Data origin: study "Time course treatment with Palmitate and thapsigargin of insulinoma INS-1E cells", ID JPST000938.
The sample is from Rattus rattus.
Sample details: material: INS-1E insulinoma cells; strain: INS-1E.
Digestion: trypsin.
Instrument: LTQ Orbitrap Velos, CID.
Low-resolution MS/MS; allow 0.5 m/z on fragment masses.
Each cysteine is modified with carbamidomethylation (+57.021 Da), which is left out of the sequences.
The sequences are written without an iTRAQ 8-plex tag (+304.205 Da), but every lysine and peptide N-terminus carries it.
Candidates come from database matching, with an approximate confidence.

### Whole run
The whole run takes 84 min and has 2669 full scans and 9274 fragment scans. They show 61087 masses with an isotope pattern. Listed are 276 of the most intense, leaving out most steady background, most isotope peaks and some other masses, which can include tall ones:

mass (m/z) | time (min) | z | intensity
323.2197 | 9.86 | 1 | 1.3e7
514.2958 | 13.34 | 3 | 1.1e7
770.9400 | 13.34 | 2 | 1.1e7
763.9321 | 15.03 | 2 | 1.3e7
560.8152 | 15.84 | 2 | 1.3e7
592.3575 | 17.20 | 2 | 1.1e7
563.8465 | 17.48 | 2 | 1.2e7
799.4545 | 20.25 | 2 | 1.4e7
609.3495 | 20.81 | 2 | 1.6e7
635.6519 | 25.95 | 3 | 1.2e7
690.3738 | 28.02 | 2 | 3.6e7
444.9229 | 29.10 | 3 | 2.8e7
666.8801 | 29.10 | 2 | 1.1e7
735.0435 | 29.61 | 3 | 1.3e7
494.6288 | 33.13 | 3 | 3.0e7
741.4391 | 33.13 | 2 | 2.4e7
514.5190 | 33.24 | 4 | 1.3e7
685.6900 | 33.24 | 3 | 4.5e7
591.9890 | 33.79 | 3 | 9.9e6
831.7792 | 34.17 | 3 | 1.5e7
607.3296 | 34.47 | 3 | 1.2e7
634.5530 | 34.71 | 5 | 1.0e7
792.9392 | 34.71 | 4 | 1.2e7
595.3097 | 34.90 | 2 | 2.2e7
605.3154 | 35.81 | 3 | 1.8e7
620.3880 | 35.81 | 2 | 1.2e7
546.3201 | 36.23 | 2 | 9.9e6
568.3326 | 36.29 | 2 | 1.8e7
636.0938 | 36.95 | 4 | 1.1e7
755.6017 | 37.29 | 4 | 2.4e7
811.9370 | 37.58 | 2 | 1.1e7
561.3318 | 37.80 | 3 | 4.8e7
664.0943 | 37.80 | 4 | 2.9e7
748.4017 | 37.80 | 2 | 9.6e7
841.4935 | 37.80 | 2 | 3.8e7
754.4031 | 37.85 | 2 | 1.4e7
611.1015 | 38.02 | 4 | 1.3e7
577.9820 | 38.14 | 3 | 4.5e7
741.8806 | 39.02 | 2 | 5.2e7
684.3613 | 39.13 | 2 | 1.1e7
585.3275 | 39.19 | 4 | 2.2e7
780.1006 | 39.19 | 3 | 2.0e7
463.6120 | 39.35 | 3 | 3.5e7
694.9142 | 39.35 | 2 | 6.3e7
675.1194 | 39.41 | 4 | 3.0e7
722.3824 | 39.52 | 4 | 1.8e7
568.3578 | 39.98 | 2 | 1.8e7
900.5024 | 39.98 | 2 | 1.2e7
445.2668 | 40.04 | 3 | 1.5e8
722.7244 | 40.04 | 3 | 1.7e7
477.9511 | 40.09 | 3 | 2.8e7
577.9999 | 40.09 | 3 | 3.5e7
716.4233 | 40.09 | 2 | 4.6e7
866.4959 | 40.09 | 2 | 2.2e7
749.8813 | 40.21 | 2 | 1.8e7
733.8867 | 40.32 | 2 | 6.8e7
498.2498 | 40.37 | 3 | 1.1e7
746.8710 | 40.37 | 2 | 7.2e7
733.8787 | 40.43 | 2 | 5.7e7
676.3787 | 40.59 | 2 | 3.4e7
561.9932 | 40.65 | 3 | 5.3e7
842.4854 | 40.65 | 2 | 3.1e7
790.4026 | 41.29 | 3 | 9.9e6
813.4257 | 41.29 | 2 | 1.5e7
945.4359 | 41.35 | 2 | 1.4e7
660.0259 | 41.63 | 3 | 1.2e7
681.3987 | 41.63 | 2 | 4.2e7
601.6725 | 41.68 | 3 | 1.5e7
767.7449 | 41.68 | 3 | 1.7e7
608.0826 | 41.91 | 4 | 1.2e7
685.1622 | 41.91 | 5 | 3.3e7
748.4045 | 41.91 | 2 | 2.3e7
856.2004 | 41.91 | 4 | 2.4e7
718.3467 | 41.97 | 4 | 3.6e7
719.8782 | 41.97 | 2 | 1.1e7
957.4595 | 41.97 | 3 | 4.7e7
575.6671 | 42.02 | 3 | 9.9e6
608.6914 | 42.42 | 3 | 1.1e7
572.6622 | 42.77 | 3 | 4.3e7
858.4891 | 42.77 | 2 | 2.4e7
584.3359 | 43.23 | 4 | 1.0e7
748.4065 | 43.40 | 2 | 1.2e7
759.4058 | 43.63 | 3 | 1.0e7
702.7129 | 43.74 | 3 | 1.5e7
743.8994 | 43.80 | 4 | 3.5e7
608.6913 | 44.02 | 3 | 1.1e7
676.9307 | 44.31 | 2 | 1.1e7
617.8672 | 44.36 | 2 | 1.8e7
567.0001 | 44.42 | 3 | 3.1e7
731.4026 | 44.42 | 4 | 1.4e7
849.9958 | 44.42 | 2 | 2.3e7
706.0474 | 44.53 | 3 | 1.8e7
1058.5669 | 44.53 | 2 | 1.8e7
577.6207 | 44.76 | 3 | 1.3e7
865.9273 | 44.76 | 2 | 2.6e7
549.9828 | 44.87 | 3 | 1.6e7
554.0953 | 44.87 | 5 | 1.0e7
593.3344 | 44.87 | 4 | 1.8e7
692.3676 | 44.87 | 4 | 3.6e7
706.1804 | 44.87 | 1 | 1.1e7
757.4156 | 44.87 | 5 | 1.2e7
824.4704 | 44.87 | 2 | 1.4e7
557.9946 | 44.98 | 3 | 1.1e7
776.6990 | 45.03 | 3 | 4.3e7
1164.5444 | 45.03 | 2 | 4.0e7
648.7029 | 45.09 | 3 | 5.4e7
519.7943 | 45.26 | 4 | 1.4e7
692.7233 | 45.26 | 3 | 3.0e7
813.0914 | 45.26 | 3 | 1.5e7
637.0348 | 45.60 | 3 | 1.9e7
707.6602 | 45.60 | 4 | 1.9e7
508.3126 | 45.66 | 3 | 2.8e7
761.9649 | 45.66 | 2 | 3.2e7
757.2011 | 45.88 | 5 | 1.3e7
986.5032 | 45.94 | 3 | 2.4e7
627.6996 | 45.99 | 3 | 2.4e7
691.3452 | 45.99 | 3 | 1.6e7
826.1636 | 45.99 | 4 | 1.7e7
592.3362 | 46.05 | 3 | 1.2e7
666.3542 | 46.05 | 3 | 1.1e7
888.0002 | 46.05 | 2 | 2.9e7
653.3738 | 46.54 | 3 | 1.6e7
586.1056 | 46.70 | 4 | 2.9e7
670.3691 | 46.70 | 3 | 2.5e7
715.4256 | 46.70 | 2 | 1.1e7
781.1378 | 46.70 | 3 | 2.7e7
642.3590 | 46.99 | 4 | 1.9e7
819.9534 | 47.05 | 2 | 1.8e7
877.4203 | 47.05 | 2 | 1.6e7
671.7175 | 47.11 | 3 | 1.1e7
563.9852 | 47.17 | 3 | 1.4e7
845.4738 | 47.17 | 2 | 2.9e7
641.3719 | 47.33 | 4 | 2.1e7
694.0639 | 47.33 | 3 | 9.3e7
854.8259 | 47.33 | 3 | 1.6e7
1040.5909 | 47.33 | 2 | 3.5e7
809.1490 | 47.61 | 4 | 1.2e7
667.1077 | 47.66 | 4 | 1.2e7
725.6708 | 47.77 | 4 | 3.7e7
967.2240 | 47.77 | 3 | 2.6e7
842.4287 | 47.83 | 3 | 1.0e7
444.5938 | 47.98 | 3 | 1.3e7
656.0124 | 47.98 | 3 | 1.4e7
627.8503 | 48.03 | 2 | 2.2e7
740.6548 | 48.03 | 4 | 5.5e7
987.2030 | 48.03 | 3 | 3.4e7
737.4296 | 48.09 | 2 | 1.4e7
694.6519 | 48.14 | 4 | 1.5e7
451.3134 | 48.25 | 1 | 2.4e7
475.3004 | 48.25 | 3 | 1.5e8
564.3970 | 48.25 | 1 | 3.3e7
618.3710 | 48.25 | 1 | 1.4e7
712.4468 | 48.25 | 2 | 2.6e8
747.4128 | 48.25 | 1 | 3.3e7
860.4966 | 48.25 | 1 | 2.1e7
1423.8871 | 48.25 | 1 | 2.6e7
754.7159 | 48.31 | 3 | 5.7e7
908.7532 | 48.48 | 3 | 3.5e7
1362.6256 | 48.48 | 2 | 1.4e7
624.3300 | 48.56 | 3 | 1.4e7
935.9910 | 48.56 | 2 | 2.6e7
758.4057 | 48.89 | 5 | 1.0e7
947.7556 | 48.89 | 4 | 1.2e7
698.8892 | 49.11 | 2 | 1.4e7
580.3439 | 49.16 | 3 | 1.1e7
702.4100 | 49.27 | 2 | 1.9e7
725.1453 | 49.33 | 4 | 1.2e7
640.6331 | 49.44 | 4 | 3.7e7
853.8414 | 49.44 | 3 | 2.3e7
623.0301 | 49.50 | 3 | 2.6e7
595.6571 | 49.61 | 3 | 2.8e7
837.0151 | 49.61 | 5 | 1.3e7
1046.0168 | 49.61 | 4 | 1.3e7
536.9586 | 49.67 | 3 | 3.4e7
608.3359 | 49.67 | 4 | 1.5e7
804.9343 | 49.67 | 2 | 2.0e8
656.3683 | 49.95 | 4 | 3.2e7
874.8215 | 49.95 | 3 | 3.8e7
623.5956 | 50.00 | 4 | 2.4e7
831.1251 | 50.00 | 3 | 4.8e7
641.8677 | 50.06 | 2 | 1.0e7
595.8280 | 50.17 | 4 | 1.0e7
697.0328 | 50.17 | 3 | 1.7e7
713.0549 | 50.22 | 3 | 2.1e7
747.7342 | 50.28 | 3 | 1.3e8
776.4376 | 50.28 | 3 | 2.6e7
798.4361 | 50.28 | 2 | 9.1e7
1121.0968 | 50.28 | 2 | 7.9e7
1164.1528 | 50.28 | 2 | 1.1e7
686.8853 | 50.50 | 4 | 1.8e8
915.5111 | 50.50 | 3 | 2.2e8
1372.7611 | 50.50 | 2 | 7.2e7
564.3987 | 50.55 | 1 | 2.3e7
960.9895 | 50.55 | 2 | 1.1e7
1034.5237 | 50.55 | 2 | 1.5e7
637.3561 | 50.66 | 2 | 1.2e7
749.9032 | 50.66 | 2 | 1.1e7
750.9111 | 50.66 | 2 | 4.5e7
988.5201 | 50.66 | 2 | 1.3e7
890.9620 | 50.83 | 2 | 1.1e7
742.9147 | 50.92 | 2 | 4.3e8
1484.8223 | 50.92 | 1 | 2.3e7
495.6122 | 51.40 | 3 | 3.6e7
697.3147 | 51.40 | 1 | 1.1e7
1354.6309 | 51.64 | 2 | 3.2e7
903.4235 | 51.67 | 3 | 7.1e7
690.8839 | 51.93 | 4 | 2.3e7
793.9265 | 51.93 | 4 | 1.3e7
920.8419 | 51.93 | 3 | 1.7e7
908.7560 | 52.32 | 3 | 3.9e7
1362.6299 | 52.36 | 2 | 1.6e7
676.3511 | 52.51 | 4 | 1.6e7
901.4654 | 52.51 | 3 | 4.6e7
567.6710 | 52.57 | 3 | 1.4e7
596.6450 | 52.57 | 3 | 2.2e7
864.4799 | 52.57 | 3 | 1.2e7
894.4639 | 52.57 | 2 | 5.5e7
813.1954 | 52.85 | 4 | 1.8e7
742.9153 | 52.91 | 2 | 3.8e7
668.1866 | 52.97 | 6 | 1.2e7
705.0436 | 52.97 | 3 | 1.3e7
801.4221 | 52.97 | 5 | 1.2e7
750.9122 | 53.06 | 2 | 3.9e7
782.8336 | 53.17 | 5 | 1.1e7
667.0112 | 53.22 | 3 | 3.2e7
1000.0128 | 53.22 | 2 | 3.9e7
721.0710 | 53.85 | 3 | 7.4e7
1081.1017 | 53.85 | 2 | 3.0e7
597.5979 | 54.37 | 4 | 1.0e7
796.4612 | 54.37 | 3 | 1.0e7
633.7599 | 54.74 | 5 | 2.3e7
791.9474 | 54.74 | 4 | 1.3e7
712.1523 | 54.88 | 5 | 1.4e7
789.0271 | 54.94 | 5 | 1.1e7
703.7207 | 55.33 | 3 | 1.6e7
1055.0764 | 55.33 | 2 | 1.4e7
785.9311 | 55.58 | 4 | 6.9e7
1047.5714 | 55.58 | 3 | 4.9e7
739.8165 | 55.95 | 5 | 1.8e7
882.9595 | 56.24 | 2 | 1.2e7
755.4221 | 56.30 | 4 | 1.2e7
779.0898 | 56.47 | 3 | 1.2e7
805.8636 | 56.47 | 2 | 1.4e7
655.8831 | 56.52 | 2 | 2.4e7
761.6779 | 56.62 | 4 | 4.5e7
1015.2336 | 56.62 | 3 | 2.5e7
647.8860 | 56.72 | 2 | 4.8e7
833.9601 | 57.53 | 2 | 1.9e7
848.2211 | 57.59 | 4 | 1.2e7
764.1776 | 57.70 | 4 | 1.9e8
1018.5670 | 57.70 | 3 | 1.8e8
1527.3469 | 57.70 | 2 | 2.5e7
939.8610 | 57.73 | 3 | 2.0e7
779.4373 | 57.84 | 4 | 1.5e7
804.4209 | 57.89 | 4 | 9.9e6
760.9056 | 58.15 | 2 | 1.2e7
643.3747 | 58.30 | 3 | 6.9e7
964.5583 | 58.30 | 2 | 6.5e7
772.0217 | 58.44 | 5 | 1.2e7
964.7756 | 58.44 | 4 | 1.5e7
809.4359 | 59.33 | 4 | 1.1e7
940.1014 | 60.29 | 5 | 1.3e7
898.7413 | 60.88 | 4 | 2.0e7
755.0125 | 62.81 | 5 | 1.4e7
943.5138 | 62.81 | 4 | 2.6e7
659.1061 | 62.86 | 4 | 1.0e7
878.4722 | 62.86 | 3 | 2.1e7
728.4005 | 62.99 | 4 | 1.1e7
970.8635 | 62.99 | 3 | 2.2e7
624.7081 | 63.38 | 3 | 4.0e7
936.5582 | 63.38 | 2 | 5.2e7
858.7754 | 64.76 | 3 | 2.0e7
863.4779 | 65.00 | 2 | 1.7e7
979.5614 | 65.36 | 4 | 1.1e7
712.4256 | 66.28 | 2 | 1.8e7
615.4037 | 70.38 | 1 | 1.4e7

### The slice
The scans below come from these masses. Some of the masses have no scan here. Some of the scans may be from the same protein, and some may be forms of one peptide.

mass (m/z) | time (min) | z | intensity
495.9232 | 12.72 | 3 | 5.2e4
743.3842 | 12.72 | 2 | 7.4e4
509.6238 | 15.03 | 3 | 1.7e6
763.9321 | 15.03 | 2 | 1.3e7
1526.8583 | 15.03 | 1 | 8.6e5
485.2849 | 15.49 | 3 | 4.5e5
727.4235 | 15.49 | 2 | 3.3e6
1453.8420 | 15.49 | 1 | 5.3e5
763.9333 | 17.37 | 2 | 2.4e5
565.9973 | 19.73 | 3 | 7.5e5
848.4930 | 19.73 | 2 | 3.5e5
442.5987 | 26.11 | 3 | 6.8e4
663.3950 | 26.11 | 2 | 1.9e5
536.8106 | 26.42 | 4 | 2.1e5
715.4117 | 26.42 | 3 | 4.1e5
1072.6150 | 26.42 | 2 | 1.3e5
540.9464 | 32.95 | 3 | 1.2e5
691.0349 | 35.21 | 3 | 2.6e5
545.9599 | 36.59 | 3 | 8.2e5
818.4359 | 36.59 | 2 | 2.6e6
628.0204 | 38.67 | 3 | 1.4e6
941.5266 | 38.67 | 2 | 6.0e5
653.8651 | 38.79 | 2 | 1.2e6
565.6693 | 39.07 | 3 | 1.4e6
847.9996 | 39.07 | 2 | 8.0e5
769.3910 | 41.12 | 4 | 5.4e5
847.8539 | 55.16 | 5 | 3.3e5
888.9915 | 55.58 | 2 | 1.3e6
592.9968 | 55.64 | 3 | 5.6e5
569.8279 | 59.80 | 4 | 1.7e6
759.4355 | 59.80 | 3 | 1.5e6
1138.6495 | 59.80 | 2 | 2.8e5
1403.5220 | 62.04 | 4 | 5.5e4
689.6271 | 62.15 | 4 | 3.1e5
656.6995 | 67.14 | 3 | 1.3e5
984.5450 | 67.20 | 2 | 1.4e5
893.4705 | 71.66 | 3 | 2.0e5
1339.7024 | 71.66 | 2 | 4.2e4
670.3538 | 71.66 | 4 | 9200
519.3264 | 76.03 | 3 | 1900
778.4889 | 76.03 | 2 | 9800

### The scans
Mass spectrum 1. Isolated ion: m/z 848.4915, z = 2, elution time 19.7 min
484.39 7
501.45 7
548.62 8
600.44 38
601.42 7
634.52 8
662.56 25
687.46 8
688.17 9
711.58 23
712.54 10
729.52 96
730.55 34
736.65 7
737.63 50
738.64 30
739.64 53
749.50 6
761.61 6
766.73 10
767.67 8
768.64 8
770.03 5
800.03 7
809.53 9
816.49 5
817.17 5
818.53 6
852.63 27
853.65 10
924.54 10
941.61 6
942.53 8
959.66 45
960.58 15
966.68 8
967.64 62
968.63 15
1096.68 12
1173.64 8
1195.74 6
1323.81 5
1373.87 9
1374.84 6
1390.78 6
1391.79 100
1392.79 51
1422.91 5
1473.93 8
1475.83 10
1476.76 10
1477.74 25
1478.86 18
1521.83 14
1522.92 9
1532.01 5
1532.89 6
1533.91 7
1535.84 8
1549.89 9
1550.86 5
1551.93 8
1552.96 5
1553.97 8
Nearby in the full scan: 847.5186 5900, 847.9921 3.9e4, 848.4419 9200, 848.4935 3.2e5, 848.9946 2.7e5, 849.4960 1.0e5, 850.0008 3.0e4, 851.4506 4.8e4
Ions assigned:
501.45	y4
600.44	y5 +V
729.52	y6 +E
959.66	y8 +DD
737.63	b1 +K
852.63	b2 +D
967.64	b3 +D
1096.68	b4 +E
1195.74	b5 +V
1323.81	b6 +Q
662.56	b6++
1422.91	b7 +V
1521.83	b8 +V
484.39	y4-NH3
711.58	y6-H2O
941.61	y8-H2O
942.53	y8-NH3
601.42	y5 isotope
712.54	y6-H2O isotope
730.55	y6 isotope
738.64	b1 isotope
853.65	b2 isotope
960.58	y8 isotope
968.63	b3 isotope
1522.92	b8 isotope
First choice: KDDEVQVVR (0.99)

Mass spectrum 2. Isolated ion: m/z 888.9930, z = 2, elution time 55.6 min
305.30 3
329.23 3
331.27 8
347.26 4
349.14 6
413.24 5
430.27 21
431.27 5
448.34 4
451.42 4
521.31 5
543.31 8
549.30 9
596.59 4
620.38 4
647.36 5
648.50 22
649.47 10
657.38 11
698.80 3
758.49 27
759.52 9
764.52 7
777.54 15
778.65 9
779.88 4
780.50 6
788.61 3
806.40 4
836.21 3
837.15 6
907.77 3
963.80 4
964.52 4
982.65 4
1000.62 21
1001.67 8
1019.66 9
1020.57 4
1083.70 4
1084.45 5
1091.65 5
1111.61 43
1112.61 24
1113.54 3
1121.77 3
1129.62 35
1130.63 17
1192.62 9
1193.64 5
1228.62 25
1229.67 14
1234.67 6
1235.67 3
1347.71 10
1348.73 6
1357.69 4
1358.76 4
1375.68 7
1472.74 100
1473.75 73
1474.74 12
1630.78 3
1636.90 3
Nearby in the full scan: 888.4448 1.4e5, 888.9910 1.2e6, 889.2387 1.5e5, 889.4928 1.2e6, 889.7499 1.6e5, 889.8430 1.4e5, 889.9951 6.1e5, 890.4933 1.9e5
Ions assigned:
430.27	y4
543.31	y5 +L
657.38	y6 +N
329.23	y6++
758.49	y7 +T
1000.62	y9 +LE
1129.62	y10 +E
1228.62	y11 +V
1375.68	y12 +F
549.30	b2 +PF
648.50	b3 +V
777.54	b4 +E
1019.66	b6 +LE
1234.67	b8 +TN
1347.71	b9 +L
413.24	y4-NH3
982.65	y9-H2O
1111.61	y10-H2O
1357.69	y12-H2O
521.31	a2
620.38	a3
431.27	y4 isotope
649.47	b3 isotope
778.65	b4 isotope
1020.57	b6 isotope
1112.61	y10-H2O isotope
1130.63	y10 isotope
1229.67	y11 isotope
1235.67	b8 isotope
1348.73	b9 isotope
First choice: PFVELETNLPASR (0.99)

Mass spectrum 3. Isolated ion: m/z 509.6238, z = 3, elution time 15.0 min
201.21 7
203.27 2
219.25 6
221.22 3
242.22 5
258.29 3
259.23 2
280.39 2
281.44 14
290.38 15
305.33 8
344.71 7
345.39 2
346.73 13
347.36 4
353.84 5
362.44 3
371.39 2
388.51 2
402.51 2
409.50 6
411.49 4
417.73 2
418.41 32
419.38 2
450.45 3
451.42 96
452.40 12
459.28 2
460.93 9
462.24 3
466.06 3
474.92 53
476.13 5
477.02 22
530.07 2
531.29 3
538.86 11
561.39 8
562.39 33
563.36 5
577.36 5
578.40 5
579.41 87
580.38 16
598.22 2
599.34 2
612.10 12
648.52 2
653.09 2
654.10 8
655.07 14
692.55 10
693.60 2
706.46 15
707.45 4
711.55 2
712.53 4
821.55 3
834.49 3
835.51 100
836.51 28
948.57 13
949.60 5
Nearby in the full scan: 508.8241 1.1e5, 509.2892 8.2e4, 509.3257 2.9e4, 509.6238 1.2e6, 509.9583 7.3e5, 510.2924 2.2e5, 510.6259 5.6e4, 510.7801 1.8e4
Ions assigned:
451.42	y1 +K
579.41	y2 +Q
290.38	y2++
692.55	y3 +I
346.73	y3++
821.55	y4 +E
411.49	y4++
362.44	b1 +G
577.36	b3 +QS
706.46	b4 +E
353.84	b4++
835.51	b5 +E
418.41	b5++
948.57	b6 +I
474.92	b6++
538.86	b7++ +Q
562.39	y2-NH3
452.40	y1 isotope
563.36	y2-NH3 isotope
580.38	y2 isotope
693.60	y3 isotope
707.45	b4 isotope
836.51	b5 isotope
949.60	b6 isotope
First choice: GQSEEIQK (0.99)

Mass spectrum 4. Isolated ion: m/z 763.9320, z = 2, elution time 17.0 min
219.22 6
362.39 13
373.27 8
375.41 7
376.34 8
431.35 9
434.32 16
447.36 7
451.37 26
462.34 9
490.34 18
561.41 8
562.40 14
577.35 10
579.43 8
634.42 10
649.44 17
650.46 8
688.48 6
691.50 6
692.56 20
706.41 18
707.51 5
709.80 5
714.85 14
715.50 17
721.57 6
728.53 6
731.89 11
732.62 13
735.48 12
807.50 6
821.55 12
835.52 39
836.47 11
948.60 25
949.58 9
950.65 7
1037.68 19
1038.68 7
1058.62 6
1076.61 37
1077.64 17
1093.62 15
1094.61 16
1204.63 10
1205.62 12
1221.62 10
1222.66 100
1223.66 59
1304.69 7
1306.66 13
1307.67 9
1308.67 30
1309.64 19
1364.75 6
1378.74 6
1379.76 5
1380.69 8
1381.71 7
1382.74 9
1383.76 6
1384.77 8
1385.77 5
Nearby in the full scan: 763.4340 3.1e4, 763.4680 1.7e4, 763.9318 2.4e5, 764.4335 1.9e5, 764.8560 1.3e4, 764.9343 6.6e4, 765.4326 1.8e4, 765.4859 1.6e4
The same neutral mass as scan 3, at another charge, but 2 min later. Shared peaks include that scan's b3, b4, b5, b6, y1, y2, y3 and y4.
Ions assigned:
451.37	y1 +K
579.43	y2 +Q
692.56	y3 +I
821.55	y4 +E
1037.68	y6 +SE
362.39	b1 +G
490.34	b2 +Q
577.35	b3 +S
706.41	b4 +E
835.52	b5 +E
948.60	b6 +I
1076.61	b7 +Q
434.32	y1-NH3
561.41	y2-H2O
562.40	y2-NH3
688.48	b4-H2O
1058.62	b7-H2O
462.34	a2
807.50	a5
707.51	b4 isotope
836.47	b5 isotope
949.58	b6 isotope
1038.68	y6 isotope
1077.64	b7 isotope
First choice: GQSEEIQK (0.99)

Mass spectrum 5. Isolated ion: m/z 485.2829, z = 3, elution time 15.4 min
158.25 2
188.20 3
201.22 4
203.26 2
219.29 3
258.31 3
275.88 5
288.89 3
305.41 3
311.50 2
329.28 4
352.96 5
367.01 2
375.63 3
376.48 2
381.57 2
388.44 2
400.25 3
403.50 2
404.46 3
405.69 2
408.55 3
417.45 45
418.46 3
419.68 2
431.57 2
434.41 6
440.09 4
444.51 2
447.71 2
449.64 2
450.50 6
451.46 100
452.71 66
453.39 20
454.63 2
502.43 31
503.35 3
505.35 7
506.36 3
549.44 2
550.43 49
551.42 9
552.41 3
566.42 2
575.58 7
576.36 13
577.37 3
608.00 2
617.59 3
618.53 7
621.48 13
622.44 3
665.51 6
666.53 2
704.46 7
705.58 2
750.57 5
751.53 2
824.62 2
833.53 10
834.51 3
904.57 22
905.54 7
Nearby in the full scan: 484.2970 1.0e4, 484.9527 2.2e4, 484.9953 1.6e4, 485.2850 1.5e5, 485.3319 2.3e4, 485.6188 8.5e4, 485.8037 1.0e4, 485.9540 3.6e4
Ions assigned:
451.46	y1 +K
550.43	y2 +V
621.48	y3 +A
750.57	y4 +E
440.09	y5++ +Q
505.35	b2 +EA
576.36	b3 +A
704.46	b4 +Q
352.96	b4++
833.53	b5 +E
417.45	b5++
904.57	b6 +A
502.43	b7++ +V
506.36	b2 isotope
551.42	y2 isotope
577.37	b3 isotope
622.44	y3 isotope
705.58	b4 isotope
751.53	y4 isotope
834.51	b5 isotope
905.54	b6 isotope
First choice: EAAQEAVK (0.90)

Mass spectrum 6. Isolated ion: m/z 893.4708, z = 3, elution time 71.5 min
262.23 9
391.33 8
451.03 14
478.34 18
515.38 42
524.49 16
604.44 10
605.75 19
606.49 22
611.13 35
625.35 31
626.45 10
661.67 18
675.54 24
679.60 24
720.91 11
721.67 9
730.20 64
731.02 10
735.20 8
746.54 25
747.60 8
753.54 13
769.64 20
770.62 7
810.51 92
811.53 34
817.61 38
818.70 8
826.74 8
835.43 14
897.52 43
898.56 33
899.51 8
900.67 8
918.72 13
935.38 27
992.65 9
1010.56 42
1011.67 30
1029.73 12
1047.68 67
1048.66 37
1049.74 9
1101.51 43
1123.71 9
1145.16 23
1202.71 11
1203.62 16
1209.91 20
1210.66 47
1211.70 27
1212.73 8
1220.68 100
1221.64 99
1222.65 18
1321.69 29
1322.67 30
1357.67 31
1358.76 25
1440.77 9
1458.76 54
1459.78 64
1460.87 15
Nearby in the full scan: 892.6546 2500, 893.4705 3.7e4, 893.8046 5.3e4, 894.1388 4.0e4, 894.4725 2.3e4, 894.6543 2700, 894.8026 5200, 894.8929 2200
Ions assigned:
262.23	y2 +SR
391.33	y3 +E
478.34	y4 +S
625.35	y5 +F
753.54	y6 +Q
810.51	y7 +G
897.52	y8 +S
1010.56	y9 +L
1123.71	y10 +L
1220.68	y11 +P
611.13	y11++
1321.69	y12 +T
661.67	y12++
735.20	y13++ +F
604.44	b3 +SVL
675.54	b4 +A
746.54	b5 +A
817.61	b6 +A
918.72	b7 +T
1047.68	b8 +E
524.49	b8++
1210.66	b9 +Y
1357.67	b10 +F
679.60	b10++
1458.76	b11 +T
730.20	b11++
835.43	b13++ +PL
935.38	b15++ +LS
1101.51	b18++ +GQF
1202.71	y11-H2O
1203.62	y11-NH3
720.91	b11-H2O++
769.64	b12-H2O++
1029.73	b8-H2O or y19-NH3++
626.45	y5 isotope
747.60	b5 isotope
811.53	y7 isotope
818.70	b6 isotope
1011.67	y9 isotope
1048.66	b8 isotope
1211.70	b9 isotope
1358.76	b10 isotope
First choice: SVLAAATEYFTPLLSGQFSESR (0.99)

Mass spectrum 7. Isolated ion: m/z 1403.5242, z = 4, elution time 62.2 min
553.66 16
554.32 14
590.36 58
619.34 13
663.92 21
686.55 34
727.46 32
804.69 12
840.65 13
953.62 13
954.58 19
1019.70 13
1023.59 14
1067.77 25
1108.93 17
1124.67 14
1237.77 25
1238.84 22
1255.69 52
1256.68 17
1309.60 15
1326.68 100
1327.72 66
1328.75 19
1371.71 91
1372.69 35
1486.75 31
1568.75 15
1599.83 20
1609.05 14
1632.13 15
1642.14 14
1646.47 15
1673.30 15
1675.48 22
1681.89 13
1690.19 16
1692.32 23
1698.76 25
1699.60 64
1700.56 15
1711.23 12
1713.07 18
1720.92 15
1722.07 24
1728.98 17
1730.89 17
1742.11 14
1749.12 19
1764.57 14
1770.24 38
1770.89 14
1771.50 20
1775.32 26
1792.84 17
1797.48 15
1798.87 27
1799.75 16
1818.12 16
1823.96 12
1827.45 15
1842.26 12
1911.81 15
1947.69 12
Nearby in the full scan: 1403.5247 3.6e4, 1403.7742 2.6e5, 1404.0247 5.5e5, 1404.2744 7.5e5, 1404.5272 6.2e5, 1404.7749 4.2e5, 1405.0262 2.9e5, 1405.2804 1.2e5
Ions assigned:
727.46	y3 +YLK
804.69	y8++
1067.77	b7
1720.92	b38+++
1646.47	b24-H2O++
1681.89	b25-H2O++
1486.75	b21-H2O++ or y22-H2O++
First choice: TGFLICAFLVEKMDWSIEAAVATFAQARPP(+15.99)GIYKGDYLK as its M+1 isotope (0.20); else TGFLICAFLVEKM(+15.99)DWSIEAAVATFAQARPPGIYKGDYLK as its M+1 isotope (0.10); else something else (0.70)

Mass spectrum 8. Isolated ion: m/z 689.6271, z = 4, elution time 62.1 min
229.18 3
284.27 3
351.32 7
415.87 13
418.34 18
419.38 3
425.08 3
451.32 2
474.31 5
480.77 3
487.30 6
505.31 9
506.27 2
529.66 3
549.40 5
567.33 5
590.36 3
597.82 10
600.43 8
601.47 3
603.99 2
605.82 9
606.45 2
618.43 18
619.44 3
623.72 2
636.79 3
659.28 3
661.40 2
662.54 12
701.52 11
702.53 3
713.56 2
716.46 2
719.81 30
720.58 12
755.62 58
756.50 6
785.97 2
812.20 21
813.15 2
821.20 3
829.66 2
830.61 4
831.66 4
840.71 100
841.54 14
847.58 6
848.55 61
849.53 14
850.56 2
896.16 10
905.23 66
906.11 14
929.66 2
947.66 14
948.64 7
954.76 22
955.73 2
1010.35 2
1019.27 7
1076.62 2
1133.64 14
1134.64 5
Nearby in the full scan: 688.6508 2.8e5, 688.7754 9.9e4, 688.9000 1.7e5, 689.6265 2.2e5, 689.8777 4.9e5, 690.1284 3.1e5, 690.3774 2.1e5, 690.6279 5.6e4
Ions assigned:
480.77	y8++
549.40	y9++ +H
605.82	y10++ +I
662.54	y11++ +L
719.81	y12++ +D
755.62	y13++ +A
812.20	y14++ +L
840.71	y15++ +G
905.23	y16++ +E
954.76	y17++ +V
1019.27	y18++ +E
418.34	b1 +L
505.31	b2 +S
618.43	b3 +L
848.55	b5 +TE
947.66	b6 +V
1076.62	b7 +E
1133.64	b8 +G
896.16	y16-H2O++
487.30	b2-H2O
600.43	b3-H2O
701.52	b4-H2O
590.36	a3
419.38	b1 isotope
506.27	b2 isotope
601.47	b3-H2O isotope
619.44	b3 isotope
702.53	b4-H2O isotope
849.53	b5 isotope
948.64	b6 isotope
1134.64	b8 isotope
First choice: LSLTEVEGLADLIHAETEAQRR (0.99)

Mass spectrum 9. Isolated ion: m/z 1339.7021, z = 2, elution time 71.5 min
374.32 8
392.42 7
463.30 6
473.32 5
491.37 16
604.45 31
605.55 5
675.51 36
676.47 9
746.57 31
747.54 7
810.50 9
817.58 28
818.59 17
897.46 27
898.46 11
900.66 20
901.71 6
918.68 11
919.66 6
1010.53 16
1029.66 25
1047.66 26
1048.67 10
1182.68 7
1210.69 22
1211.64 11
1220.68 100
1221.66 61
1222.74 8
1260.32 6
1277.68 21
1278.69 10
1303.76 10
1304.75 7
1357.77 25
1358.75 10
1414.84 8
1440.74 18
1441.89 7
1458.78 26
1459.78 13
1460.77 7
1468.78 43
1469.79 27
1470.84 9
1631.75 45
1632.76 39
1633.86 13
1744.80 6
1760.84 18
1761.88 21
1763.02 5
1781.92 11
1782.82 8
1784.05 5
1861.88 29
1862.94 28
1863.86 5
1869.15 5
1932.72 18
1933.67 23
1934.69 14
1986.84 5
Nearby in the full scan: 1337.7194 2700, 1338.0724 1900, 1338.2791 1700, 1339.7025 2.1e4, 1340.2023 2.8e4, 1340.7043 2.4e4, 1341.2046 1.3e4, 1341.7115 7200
Same neutral mass as scan 6, in a different charge state and at about the same time. Recurring here: scan 6's b8, b9, b10, b11, y7, y8, y9 and y11.
Ions assigned:
810.50	y7
897.46	y8 +S
1010.53	y9 +L
1220.68	y11 +PL
1468.78	y13 +FT
1631.75	y14 +Y
1760.84	y15 +E
1861.88	y16 +T
392.42	b1 +S
491.37	b2 +V
604.45	b3 +L
675.51	b4 +A
746.57	b5 +A
817.58	b6 +A
918.68	b7 +T
1047.66	b8 +E
1210.69	b9 +Y
1357.77	b10 +F
1458.78	b11 +T
1781.92	b14 +PLL
1869.15	b15 +S
374.32	y3-NH3
1303.76	y12-H2O
1986.84	y18-NH3
473.32	b2-H2O
900.66	b7-H2O
1029.66	b8-H2O
1440.74	b11-H2O
463.30	a2
1182.68	a9
605.55	b3 isotope
676.47	b4 isotope
747.54	b5 isotope
818.59	b6 isotope
898.46	y8 isotope
901.71	b7-H2O isotope
919.66	b7 isotope
1048.67	b8 isotope
1211.64	b9 isotope
1221.66	y11 isotope
1358.75	b10 isotope
1441.89	b11-H2O isotope
1459.78	b11 isotope
1469.79	y13 isotope
1632.76	y14 isotope
1761.88	y15 isotope
1782.82	b14 isotope
1862.94	y16 isotope
First choice: SVLAAATEYFTPLLSGQFSESR (0.99)

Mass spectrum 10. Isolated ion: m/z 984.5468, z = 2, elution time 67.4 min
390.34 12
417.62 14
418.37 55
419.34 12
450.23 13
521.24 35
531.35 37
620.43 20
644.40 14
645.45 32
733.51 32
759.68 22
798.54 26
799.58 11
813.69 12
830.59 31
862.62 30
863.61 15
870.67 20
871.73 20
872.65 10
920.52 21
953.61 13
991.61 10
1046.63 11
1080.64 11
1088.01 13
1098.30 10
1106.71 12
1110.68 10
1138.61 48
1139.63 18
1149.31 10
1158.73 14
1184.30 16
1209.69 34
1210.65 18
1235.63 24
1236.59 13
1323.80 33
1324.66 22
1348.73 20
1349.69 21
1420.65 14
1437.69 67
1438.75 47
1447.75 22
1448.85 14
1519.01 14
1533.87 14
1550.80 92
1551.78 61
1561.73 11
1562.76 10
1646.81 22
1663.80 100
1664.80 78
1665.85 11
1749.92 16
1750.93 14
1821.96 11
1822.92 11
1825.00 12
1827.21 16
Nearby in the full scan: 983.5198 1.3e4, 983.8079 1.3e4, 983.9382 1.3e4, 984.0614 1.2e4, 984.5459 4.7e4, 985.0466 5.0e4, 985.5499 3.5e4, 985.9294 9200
Ions assigned:
450.23	y3 +FQR
521.24	y4 +A
620.43	y5 +V
733.51	y6 +L
862.62	y7 +E
991.61	y8 +E
1138.61	y9 +F
1209.69	y10 +A
1323.80	y11 +N
1437.69	y12 +N
1550.80	y13 +L
418.37	b1 +L
531.35	b2 +L
645.45	b3 +N
759.68	b4 +N
830.59	b5 +A
1106.71	b7 +FE
1235.63	b8 +E
1348.73	b9 +L
1447.75	b10 +V
1519.01	b11 +A
1420.65	y12-NH3
1533.87	y13-NH3
813.69	b5-NH3
390.34	a1
419.34	b1 isotope
863.61	y7 isotope
1139.63	y9 isotope
1210.65	y10 isotope
1236.59	b8 isotope
1324.66	y11 isotope
1349.69	b9 isotope
1438.75	y12 isotope
1448.85	b10 isotope
1551.78	y13 isotope
First choice: LLNNAFEELVAFQR (0.99)

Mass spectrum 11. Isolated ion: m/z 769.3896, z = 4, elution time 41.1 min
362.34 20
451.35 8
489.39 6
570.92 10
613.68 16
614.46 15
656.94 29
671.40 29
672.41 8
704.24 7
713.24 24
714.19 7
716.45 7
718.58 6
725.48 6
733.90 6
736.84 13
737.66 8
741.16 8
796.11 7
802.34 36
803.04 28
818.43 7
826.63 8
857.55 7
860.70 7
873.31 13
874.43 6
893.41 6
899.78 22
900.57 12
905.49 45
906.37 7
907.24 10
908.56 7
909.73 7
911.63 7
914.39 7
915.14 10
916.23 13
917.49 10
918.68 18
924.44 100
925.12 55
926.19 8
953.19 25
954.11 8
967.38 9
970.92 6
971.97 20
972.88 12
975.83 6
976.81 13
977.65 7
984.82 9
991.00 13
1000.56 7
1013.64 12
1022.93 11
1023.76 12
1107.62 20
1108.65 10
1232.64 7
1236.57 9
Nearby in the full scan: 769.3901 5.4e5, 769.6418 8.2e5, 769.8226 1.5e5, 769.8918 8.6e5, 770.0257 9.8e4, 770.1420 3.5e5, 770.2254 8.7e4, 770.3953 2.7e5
Ions assigned:
716.45	y7
860.70	y9 +SG
917.49	y10 +G
713.24	y15++
570.92	y17+++ +RE
984.82	y19++ +EE
656.94	y19+++
802.34	y23+++
362.34	b1 +G
671.40	b4 +PPD
818.43	b5 +F
905.49	b6 +S
1107.62	b8 +SD
1236.57	b9 +E
924.44	b14++
1022.93	b16++ +PV
1013.64	y11-NH3
916.23	b14-H2O++
672.41	b4 isotope
906.37	b6 isotope
1108.65	b8 isotope
First choice: GPPDFSSDEEREPTPVLGSGASVGR(+14.02)GR (0.70); else GPPDFSSDEEREPTPVLGSGASVGRGR(+14.02) (0.05); else something else (0.25)

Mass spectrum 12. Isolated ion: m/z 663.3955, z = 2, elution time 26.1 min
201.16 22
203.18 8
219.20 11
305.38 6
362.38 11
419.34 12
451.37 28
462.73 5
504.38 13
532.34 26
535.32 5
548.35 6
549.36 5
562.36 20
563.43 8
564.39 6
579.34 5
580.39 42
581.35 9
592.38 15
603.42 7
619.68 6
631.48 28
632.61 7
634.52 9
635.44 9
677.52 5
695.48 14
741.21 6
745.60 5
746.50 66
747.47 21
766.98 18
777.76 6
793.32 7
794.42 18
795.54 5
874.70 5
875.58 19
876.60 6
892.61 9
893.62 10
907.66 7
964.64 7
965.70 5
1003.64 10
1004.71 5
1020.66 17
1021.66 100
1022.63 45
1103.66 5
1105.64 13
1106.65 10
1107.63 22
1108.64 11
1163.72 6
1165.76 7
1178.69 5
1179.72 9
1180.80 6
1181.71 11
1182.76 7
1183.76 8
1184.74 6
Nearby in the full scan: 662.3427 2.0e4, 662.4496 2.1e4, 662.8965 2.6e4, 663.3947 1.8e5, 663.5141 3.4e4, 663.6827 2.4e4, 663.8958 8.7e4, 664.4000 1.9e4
Ions assigned:
451.37	y1 +K
580.39	y2 +E
695.48	y3 +D
794.42	y4 +V
907.66	y5 +L
964.64	y6 +G
362.38	b1 +G
419.34	b2 +G
532.34	b3 +L
631.48	b4 +V
746.50	b5 +D
875.58	b6 +E
562.36	y2-H2O
677.52	y3-H2O
504.38	a3
603.42	a4
581.35	y2 isotope
632.61	b4 isotope
747.47	b5 isotope
795.54	y4 isotope
876.60	b6 isotope
965.70	y6 isotope
First choice: GGLVDEK (0.99)

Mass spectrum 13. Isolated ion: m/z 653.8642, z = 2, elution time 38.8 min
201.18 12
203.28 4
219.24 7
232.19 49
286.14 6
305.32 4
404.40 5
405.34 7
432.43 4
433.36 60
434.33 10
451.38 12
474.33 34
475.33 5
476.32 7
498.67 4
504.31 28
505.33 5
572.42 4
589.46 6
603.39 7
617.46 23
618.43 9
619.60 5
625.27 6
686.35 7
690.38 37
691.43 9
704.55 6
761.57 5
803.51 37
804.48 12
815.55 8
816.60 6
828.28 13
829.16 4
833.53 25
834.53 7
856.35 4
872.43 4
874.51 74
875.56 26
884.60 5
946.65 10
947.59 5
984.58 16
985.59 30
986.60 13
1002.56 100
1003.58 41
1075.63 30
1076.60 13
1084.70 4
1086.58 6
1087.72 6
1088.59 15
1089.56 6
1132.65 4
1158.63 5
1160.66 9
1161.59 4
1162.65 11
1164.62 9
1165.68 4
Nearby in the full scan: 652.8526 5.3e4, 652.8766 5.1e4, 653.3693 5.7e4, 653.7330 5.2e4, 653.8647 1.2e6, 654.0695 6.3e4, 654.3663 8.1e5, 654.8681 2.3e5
Ions assigned:
232.19	y2 +GR
474.33	y4 +IE
603.39	y5 +E
690.38	y6 +S
803.51	y7 +L
874.51	y8 +A
433.36	b1 +Q
504.31	b2 +A
617.46	b3 +L
704.55	b4 +S
833.53	b5 +E
946.65	b6 +I
1075.63	b7 +E
1132.65	b8 +G
815.55	b5-H2O
405.34	a1
476.32	a2
589.46	a3
434.33	b1 isotope
475.33	y4 isotope
505.33	b2 isotope
618.43	b3 isotope
691.43	y6 isotope
804.48	y7 isotope
834.53	b5 isotope
875.56	y8 isotope
947.59	b6 isotope
1076.60	b7 isotope
First choice: QALSEIEGR (0.99)

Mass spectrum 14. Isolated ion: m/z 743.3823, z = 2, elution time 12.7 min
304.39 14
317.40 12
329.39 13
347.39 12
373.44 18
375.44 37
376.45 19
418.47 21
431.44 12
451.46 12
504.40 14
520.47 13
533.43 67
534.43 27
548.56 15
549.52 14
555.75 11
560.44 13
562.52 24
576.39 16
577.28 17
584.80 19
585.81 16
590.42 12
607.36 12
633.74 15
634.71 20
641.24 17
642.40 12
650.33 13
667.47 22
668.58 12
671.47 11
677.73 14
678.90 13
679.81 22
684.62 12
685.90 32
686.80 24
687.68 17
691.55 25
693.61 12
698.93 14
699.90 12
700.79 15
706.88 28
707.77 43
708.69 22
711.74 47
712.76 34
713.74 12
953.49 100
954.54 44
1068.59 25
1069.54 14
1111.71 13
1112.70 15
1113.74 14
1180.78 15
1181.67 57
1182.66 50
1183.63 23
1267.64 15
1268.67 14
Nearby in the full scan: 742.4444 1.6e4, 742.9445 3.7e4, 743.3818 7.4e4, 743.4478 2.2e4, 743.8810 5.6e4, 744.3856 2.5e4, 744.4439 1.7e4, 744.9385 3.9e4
Ions assigned:
304.39	y2 +ER
667.47	y5 +PHE
953.49	y8 +GQT
1068.59	y9 +D
418.47	b1 +L
533.43	b2 +D
590.42	b3 +G
562.52	a3
534.43	b2 isotope
668.58	y5 isotope
954.54	y8 isotope
1069.54	y9 isotope
First choice: LDGQTPHEER (0.95)

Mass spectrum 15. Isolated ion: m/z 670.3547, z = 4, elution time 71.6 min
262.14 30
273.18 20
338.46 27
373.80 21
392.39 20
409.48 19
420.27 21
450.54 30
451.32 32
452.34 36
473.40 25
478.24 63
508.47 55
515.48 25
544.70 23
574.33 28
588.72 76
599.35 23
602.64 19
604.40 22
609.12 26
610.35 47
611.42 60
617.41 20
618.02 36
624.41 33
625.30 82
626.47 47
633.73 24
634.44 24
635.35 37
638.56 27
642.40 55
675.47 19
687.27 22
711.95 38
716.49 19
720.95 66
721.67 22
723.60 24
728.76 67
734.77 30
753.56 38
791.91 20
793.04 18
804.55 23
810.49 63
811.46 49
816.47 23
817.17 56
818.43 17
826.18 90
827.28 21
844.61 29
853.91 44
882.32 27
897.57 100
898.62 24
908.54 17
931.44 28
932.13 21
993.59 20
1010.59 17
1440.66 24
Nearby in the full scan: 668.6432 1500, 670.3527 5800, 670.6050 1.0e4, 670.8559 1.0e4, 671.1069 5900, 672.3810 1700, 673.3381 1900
The same neutral mass as scan 9, in a different charge state and at about the same time. Shared peaks include that scan's b1, b3, b4, y7, y8 and y9.
Ions assigned:
262.14	y2 +SR
478.24	y4 +SE
625.30	y5 +F
753.56	y6 +Q
810.49	y7 +G
897.57	y8 +S
1010.59	y9 +L
734.77	y13++
816.47	y14++ +Y
931.44	y16++ +TE
392.39	b1 +S
604.40	b3 +VL
675.47	b4 +A
338.46	b4++
409.48	b6++ +AA
473.40	b2-H2O
720.95	b11-H2O++
826.18	b13-H2O++
993.59	y18-H2O++ or y9-NH3
898.62	y8 isotope
First choice: SVLAAATEYFTPLLSGQFSESR (0.99)

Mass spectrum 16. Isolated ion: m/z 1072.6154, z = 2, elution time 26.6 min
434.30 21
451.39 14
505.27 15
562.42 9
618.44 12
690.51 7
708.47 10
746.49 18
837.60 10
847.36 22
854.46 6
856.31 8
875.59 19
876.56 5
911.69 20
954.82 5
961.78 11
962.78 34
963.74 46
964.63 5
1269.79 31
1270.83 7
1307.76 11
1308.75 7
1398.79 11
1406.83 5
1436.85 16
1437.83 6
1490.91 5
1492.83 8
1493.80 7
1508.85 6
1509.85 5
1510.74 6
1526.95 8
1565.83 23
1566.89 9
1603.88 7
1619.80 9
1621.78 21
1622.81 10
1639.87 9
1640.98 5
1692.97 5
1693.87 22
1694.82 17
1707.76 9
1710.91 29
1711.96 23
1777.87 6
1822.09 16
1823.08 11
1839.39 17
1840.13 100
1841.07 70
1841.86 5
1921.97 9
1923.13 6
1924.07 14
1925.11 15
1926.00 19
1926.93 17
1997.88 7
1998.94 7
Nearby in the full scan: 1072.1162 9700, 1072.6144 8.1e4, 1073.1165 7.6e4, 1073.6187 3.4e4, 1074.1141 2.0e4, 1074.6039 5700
Ions assigned:
451.39	y1 +K
708.47	y3 +EQ
837.60	y4 +E
1269.79	y5 +K
1398.79	y6 +E
1526.95	y7 +Q
1639.87	y8 +L
1710.91	y9 +A
856.31	y9++
434.30	b1 +E
505.27	b2 +A
618.44	b3 +L
746.49	b4 +Q
875.59	b5 +E
1307.76	b6 +K
1436.85	b7 +E
1565.83	b8 +E
1693.87	b9 +Q
562.42	y2-NH3
690.51	y3-H2O
1508.85	y7-H2O
1692.97	y9-H2O
876.56	b5 isotope
1270.83	y5 isotope
1308.75	b6 isotope
1437.83	b7 isotope
1566.89	b8 isotope
1640.98	y8 isotope
1694.82	b9 isotope
1711.96	y9 isotope
First choice: EALQEKEEQK (0.99)

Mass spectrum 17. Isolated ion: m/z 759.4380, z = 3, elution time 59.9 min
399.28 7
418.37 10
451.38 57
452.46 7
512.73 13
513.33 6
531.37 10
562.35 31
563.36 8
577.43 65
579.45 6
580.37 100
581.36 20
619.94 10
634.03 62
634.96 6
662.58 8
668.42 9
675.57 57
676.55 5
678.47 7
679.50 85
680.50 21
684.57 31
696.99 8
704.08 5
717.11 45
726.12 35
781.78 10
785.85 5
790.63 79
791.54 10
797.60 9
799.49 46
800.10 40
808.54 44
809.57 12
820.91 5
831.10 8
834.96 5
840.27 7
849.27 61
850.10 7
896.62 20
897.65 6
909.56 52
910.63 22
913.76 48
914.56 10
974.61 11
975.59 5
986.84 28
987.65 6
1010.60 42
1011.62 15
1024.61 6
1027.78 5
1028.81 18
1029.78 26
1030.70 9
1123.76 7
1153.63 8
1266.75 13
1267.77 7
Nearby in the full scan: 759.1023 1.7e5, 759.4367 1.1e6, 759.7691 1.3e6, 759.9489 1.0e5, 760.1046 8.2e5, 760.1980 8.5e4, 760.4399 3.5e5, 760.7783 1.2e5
Ions assigned:
451.38	y1 +K
580.37	y2 +E
679.50	y3 +V
808.54	y4 +E
909.56	y5 +T
1010.60	y6 +T
1123.76	y7 +L
562.35	y7++
418.37	b1 +L
531.37	b2 +L
668.42	b3 +H
797.60	b4 +E
399.28	b4++
896.62	b5 +V
1024.61	b6 +Q
512.73	b6++
1153.63	b7 +E
577.43	b7++
1266.75	b8 +L
634.03	b8++
684.57	b9++ +T
799.49	b11++ +TE
849.27	b12++ +V
913.76	b13++ +E
675.57	b9-H2O++
726.12	b10-H2O++
790.63	b11-H2O++
452.46	y1 isotope
581.36	y2 isotope
680.50	y3 isotope
809.57	y4 isotope
897.65	b5 isotope
910.63	y5 isotope
1011.62	y6 isotope
1267.77	b8 isotope
First choice: LLHEVQELTTEVEK (0.99)

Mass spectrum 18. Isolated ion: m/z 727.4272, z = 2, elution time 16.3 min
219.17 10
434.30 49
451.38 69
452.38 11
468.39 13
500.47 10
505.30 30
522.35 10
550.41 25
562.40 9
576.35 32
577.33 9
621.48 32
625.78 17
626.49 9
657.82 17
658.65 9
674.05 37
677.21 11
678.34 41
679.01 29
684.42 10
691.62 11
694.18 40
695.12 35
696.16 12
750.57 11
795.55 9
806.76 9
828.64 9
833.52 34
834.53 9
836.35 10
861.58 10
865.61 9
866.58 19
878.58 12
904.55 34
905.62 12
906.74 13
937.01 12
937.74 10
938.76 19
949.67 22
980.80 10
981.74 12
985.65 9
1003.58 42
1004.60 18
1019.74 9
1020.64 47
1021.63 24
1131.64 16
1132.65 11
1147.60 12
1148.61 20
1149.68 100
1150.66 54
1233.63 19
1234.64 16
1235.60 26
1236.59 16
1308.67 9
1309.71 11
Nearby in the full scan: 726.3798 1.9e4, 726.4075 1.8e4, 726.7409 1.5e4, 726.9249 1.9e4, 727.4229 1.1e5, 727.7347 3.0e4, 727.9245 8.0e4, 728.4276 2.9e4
Same neutral mass as scan 5, at another charge. Recurring here: scan 5's b2, b3, b5, b6, y1, y2, y3 and y4.
Ions assigned:
451.38	y1 +K
550.41	y2 +V
621.48	y3 +A
750.57	y4 +E
878.58	y5 +Q
949.67	y6 +A
1020.64	y7 +A
434.30	b1 +E
505.30	b2 +A
576.35	b3 +A
833.52	b5 +QE
904.55	b6 +A
1003.58	b7 +V
861.58	y5-NH3
985.65	b7-H2O
452.38	y1 isotope
577.33	b3 isotope
834.53	b5 isotope
905.62	b6 isotope
1004.60	b7 isotope
1021.63	y7 isotope
First choice: EAAQEAVK (0.99)

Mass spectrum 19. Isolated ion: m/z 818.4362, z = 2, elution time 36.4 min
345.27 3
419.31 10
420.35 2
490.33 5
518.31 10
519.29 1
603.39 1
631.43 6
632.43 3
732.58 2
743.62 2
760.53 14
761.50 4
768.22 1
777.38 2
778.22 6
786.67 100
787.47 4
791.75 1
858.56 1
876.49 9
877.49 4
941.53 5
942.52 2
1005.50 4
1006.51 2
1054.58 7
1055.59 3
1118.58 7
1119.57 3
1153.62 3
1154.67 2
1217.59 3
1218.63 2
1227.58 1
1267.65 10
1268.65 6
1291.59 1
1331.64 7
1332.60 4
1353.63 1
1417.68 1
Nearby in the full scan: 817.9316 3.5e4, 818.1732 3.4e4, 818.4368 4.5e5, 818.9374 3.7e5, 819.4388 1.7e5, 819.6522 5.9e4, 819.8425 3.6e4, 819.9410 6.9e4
Ions assigned:
345.27	y3 +GLR
876.49	y8
1005.50	y9 +E
1118.58	y10 +I
1217.59	y11 +V
419.31	b1 +N
518.31	b2 +V
631.43	b3 +I
760.53	b4 +E
1291.59	b9
1331.64	b10-NH3
490.33	a2
420.35	b1 isotope
519.29	b2 isotope
877.49	y8 isotope
1006.51	y9 isotope
1119.57	y10 isotope
1218.63	y11 isotope
1332.60	b10-NH3 isotope
First choice: NVIEPM(+15.99)ASEGLR (0.99)

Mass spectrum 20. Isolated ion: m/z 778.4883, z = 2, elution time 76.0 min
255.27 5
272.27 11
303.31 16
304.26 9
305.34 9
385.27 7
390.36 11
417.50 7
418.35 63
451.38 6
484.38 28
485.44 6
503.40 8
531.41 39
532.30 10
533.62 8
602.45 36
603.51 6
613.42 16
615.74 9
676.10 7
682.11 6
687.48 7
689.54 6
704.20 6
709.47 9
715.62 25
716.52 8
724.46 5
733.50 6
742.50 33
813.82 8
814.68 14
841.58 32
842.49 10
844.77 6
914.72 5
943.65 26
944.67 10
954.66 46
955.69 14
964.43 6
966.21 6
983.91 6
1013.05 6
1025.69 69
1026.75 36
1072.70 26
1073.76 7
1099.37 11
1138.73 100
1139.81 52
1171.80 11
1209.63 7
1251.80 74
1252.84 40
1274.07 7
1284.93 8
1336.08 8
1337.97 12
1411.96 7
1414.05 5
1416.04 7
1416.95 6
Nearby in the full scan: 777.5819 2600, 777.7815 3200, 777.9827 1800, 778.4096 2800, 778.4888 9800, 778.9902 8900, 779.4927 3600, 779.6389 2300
Ions assigned:
272.27	y2 +PR
385.27	y3 +L
484.38	y4 +V
613.42	y5 +E
742.50	y6 +E
841.58	y7 +V
954.66	y8 +L
1025.69	y9 +A
1138.73	y10 +L
418.35	b1 +L
531.41	b2 +L
602.45	b3 +A
715.62	b4 +L
814.68	b5 +V
943.65	b6 +E
1072.70	b7 +E
1171.80	b8 +V
1284.93	b9 +L
255.27	y2-NH3
724.46	y6-H2O
390.36	a1
503.40	a2
687.48	a4
485.44	y4 isotope
532.30	b2 isotope
603.51	b3 isotope
716.52	b4 isotope
842.49	y7 isotope
944.67	b6 isotope
955.69	y8 isotope
1026.75	y9 isotope
1073.76	b7 isotope
1139.81	y10 isotope
First choice: LLALVEEVLPR (0.99)

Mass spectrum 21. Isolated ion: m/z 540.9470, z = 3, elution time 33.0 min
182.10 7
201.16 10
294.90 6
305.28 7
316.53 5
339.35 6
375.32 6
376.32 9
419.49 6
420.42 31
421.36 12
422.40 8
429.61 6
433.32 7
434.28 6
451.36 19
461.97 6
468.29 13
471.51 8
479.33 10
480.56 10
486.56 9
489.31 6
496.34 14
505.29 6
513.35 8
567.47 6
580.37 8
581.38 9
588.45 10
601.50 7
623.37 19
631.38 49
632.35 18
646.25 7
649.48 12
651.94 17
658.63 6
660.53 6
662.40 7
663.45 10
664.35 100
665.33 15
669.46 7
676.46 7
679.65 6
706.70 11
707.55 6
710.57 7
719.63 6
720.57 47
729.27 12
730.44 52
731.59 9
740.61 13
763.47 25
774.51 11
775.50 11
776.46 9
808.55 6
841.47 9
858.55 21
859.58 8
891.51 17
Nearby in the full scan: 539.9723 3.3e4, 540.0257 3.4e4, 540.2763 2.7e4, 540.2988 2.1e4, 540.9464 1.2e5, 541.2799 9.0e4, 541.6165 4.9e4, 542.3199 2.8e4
Ions assigned:
182.10	y1 +Y
376.32	y3 +GH
631.38	y5 +VR
730.44	y6 +V
858.55	y7 +Q
479.33	y8++ +V
601.50	y10++ +DE
420.42	b1 +D
664.35	b3 +DE
763.47	b4 +V
891.51	b5 +Q
623.37	b8++ +VVR
651.94	b9++ +G
720.57	b10++ +H
841.47	y7-NH3
632.35	y5 isotope
665.33	b3 isotope
731.59	y6 isotope
859.58	y7 isotope
First choice: DDEVQVVRGHY (0.99)

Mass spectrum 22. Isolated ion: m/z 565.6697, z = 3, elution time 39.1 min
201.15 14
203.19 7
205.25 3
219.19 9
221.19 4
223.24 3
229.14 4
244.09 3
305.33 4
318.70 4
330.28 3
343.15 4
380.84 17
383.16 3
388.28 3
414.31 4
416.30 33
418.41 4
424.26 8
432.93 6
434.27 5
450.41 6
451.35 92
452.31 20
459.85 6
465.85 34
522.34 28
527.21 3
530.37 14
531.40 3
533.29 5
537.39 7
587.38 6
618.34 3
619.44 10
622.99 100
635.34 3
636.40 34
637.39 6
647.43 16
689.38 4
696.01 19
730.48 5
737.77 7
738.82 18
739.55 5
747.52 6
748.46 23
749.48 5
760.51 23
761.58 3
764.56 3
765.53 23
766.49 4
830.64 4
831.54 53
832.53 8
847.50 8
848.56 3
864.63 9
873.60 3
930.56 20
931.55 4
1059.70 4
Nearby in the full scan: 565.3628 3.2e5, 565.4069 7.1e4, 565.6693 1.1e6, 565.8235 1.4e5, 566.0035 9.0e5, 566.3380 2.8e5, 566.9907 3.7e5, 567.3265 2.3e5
Ions assigned:
451.35	y1 +K
522.34	y2 +A
636.40	y3 +N
765.53	y4 +E
864.63	y5 +V
432.93	y5++
434.27	b1 +E
533.29	b2 +V
647.43	b3 +N
760.51	b4 +L
380.84	b4++
831.54	b5 +A
416.30	b5++
930.56	b6 +V
465.85	b6++
1059.70	b7 +E
530.37	b7++
587.38	b8++ +N
622.99	b9++ +A
747.52	y4-H2O
748.46	y4-NH3
847.50	y5-NH3
619.44	a3 or y3-NH3
452.31	y1 isotope
637.39	y3 isotope
749.48	y4-NH3 isotope
761.58	b4 isotope
766.49	y4 isotope
832.53	b5 isotope
848.56	y5-NH3 isotope
931.55	b6 isotope
First choice: EVNLAVENAK (0.99)

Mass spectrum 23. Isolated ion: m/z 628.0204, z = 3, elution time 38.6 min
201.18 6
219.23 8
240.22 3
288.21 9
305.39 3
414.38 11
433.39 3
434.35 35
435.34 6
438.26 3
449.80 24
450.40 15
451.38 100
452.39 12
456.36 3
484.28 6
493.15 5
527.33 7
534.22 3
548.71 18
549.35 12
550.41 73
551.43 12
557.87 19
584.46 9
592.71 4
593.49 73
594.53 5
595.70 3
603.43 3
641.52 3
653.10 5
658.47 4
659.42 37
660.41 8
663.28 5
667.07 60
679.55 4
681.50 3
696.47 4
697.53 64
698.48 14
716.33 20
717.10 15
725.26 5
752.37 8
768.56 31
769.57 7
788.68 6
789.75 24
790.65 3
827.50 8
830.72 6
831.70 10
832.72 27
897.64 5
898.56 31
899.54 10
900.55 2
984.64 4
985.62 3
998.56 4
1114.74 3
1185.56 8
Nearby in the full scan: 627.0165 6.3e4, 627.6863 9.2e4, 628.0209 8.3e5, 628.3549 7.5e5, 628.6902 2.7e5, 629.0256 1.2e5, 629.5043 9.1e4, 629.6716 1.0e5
Ions assigned:
451.38	y1 +K
550.41	y2 +V
697.53	y3 +F
768.56	y4 +A
897.64	y5 +E
984.64	y6 +S
434.35	b1 +E
659.42	b3 +PQ
827.50	b5 +PA
414.38	b5++
898.56	b6 +A
449.80	b6++
985.62	b7 +S
1114.74	b8 +E
557.87	b8++
1185.56	b9 +A
593.49	b9++
667.07	b10++ +F
433.39	y1-H2O
679.55	y3-H2O
603.43	y9-H2O++
584.46	b9-H2O++
435.34	b1 isotope
452.39	y1 isotope
551.43	y2 isotope
660.41	b3 isotope
698.48	y3 isotope
769.57	y4 isotope
899.54	b6 isotope
First choice: EPQPAASEAFVK (0.99)

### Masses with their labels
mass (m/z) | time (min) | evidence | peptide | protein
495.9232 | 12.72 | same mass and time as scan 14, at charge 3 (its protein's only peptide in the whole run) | LDGQTPHEER | Smarca1 (rests on one peptide)
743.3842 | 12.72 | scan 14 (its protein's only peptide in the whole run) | LDGQTPHEER | Smarca1 (rests on one peptide)
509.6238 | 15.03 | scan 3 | GQSEEIQK | Rpl24
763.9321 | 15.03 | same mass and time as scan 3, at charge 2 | GQSEEIQK | Rpl24
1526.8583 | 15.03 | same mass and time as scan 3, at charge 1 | GQSEEIQK | Rpl24
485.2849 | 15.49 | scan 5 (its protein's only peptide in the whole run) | EAAQEAVK | Syncrip (rests on one peptide)
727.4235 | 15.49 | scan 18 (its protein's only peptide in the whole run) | EAAQEAVK | Syncrip (rests on one peptide)
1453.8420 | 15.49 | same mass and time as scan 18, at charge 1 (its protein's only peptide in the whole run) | EAAQEAVK | Syncrip (rests on one peptide)
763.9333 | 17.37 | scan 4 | GQSEEIQK | Rpl24
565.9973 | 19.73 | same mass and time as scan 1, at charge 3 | KDDEVQVVR | Rpl26
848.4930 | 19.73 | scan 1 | KDDEVQVVR | Rpl26
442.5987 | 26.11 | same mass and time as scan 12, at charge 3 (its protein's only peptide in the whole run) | GGLVDEK | Ctbp1 (or a close relative) (rests on one peptide)
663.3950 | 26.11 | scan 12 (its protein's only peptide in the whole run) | GGLVDEK | Ctbp1 (or a close relative) (rests on one peptide)
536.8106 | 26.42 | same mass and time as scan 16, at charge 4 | EALQEKEEQK | Sf3b2
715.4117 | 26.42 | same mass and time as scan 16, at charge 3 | EALQEKEEQK | Sf3b2
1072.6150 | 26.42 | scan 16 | EALQEKEEQK | Sf3b2
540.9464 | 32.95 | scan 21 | DDEVQVVRGHY | Rpl26
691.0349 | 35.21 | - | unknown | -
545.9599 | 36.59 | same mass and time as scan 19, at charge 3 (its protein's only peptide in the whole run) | NVIEPM(+15.99)ASEGLR | Atp2b4 (rests on one peptide)
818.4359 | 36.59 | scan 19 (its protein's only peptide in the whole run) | NVIEPM(+15.99)ASEGLR | Atp2b4 (rests on one peptide)
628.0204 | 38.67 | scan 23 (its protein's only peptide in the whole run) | EPQPAASEAFVK | Pick1 (rests on one peptide)
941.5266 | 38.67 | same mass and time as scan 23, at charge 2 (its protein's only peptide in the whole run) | EPQPAASEAFVK | Pick1 (rests on one peptide)
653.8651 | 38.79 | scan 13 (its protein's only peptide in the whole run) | QALSEIEGR | Stx3 (rests on one peptide)
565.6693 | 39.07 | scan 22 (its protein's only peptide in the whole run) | EVNLAVENAK | Aldh9a1 (rests on one peptide)
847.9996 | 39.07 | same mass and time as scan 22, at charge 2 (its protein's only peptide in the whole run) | EVNLAVENAK | Aldh9a1 (rests on one peptide)
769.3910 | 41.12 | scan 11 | GPPDFSSDEEREPTPVLGSGASVGR(+14.02)GR (uncertain) | Tmpo, if the peptide is right
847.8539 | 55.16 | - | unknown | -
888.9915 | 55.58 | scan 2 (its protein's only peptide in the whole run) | PFVELETNLPASR | Ddt (rests on one peptide)
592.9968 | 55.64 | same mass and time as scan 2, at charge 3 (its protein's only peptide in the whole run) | PFVELETNLPASR | Ddt (rests on one peptide)
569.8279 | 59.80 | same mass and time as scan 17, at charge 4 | LLHEVQELTTEVEK | Dctn2
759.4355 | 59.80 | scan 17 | LLHEVQELTTEVEK | Dctn2
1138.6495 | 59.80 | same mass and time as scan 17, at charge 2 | LLHEVQELTTEVEK | Dctn2
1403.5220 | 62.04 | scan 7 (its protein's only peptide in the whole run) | TGFLICAFLVEKMDWSIEAAVATFAQARPP(+15.99)GIYKGDYLK as its M+1 isotope (only a guess) | Rngtt, if the peptide is right (rests on one peptide)
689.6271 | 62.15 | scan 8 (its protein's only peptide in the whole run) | LSLTEVEGLADLIHAETEAQRR | Gtpbp3 (rests on one peptide)
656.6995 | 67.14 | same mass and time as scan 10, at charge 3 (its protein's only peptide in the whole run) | LLNNAFEELVAFQR | Mcm3 (rests on one peptide)
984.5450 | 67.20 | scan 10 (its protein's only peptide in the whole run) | LLNNAFEELVAFQR | Mcm3 (rests on one peptide)
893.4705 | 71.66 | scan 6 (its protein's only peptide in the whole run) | SVLAAATEYFTPLLSGQFSESR | Klhl11 (rests on one peptide)
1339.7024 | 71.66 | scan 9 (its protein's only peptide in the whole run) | SVLAAATEYFTPLLSGQFSESR | Klhl11 (rests on one peptide)
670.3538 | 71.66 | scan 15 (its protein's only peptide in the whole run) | SVLAAATEYFTPLLSGQFSESR | Klhl11 (rests on one peptide)
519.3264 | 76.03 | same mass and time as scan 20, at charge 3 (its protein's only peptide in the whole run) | LLALVEEVLPR | Podxl2 (rests on one peptide)
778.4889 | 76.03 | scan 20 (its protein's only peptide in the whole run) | LLALVEEVLPR | Podxl2 (rests on one peptide)

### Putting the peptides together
- Scans 1 and 21: 2 peptides of Large ribosomal subunit protein uL24 (Rpl26, P12749, Rattus norvegicus). These scans cover residues 51-62 of its 145 residues.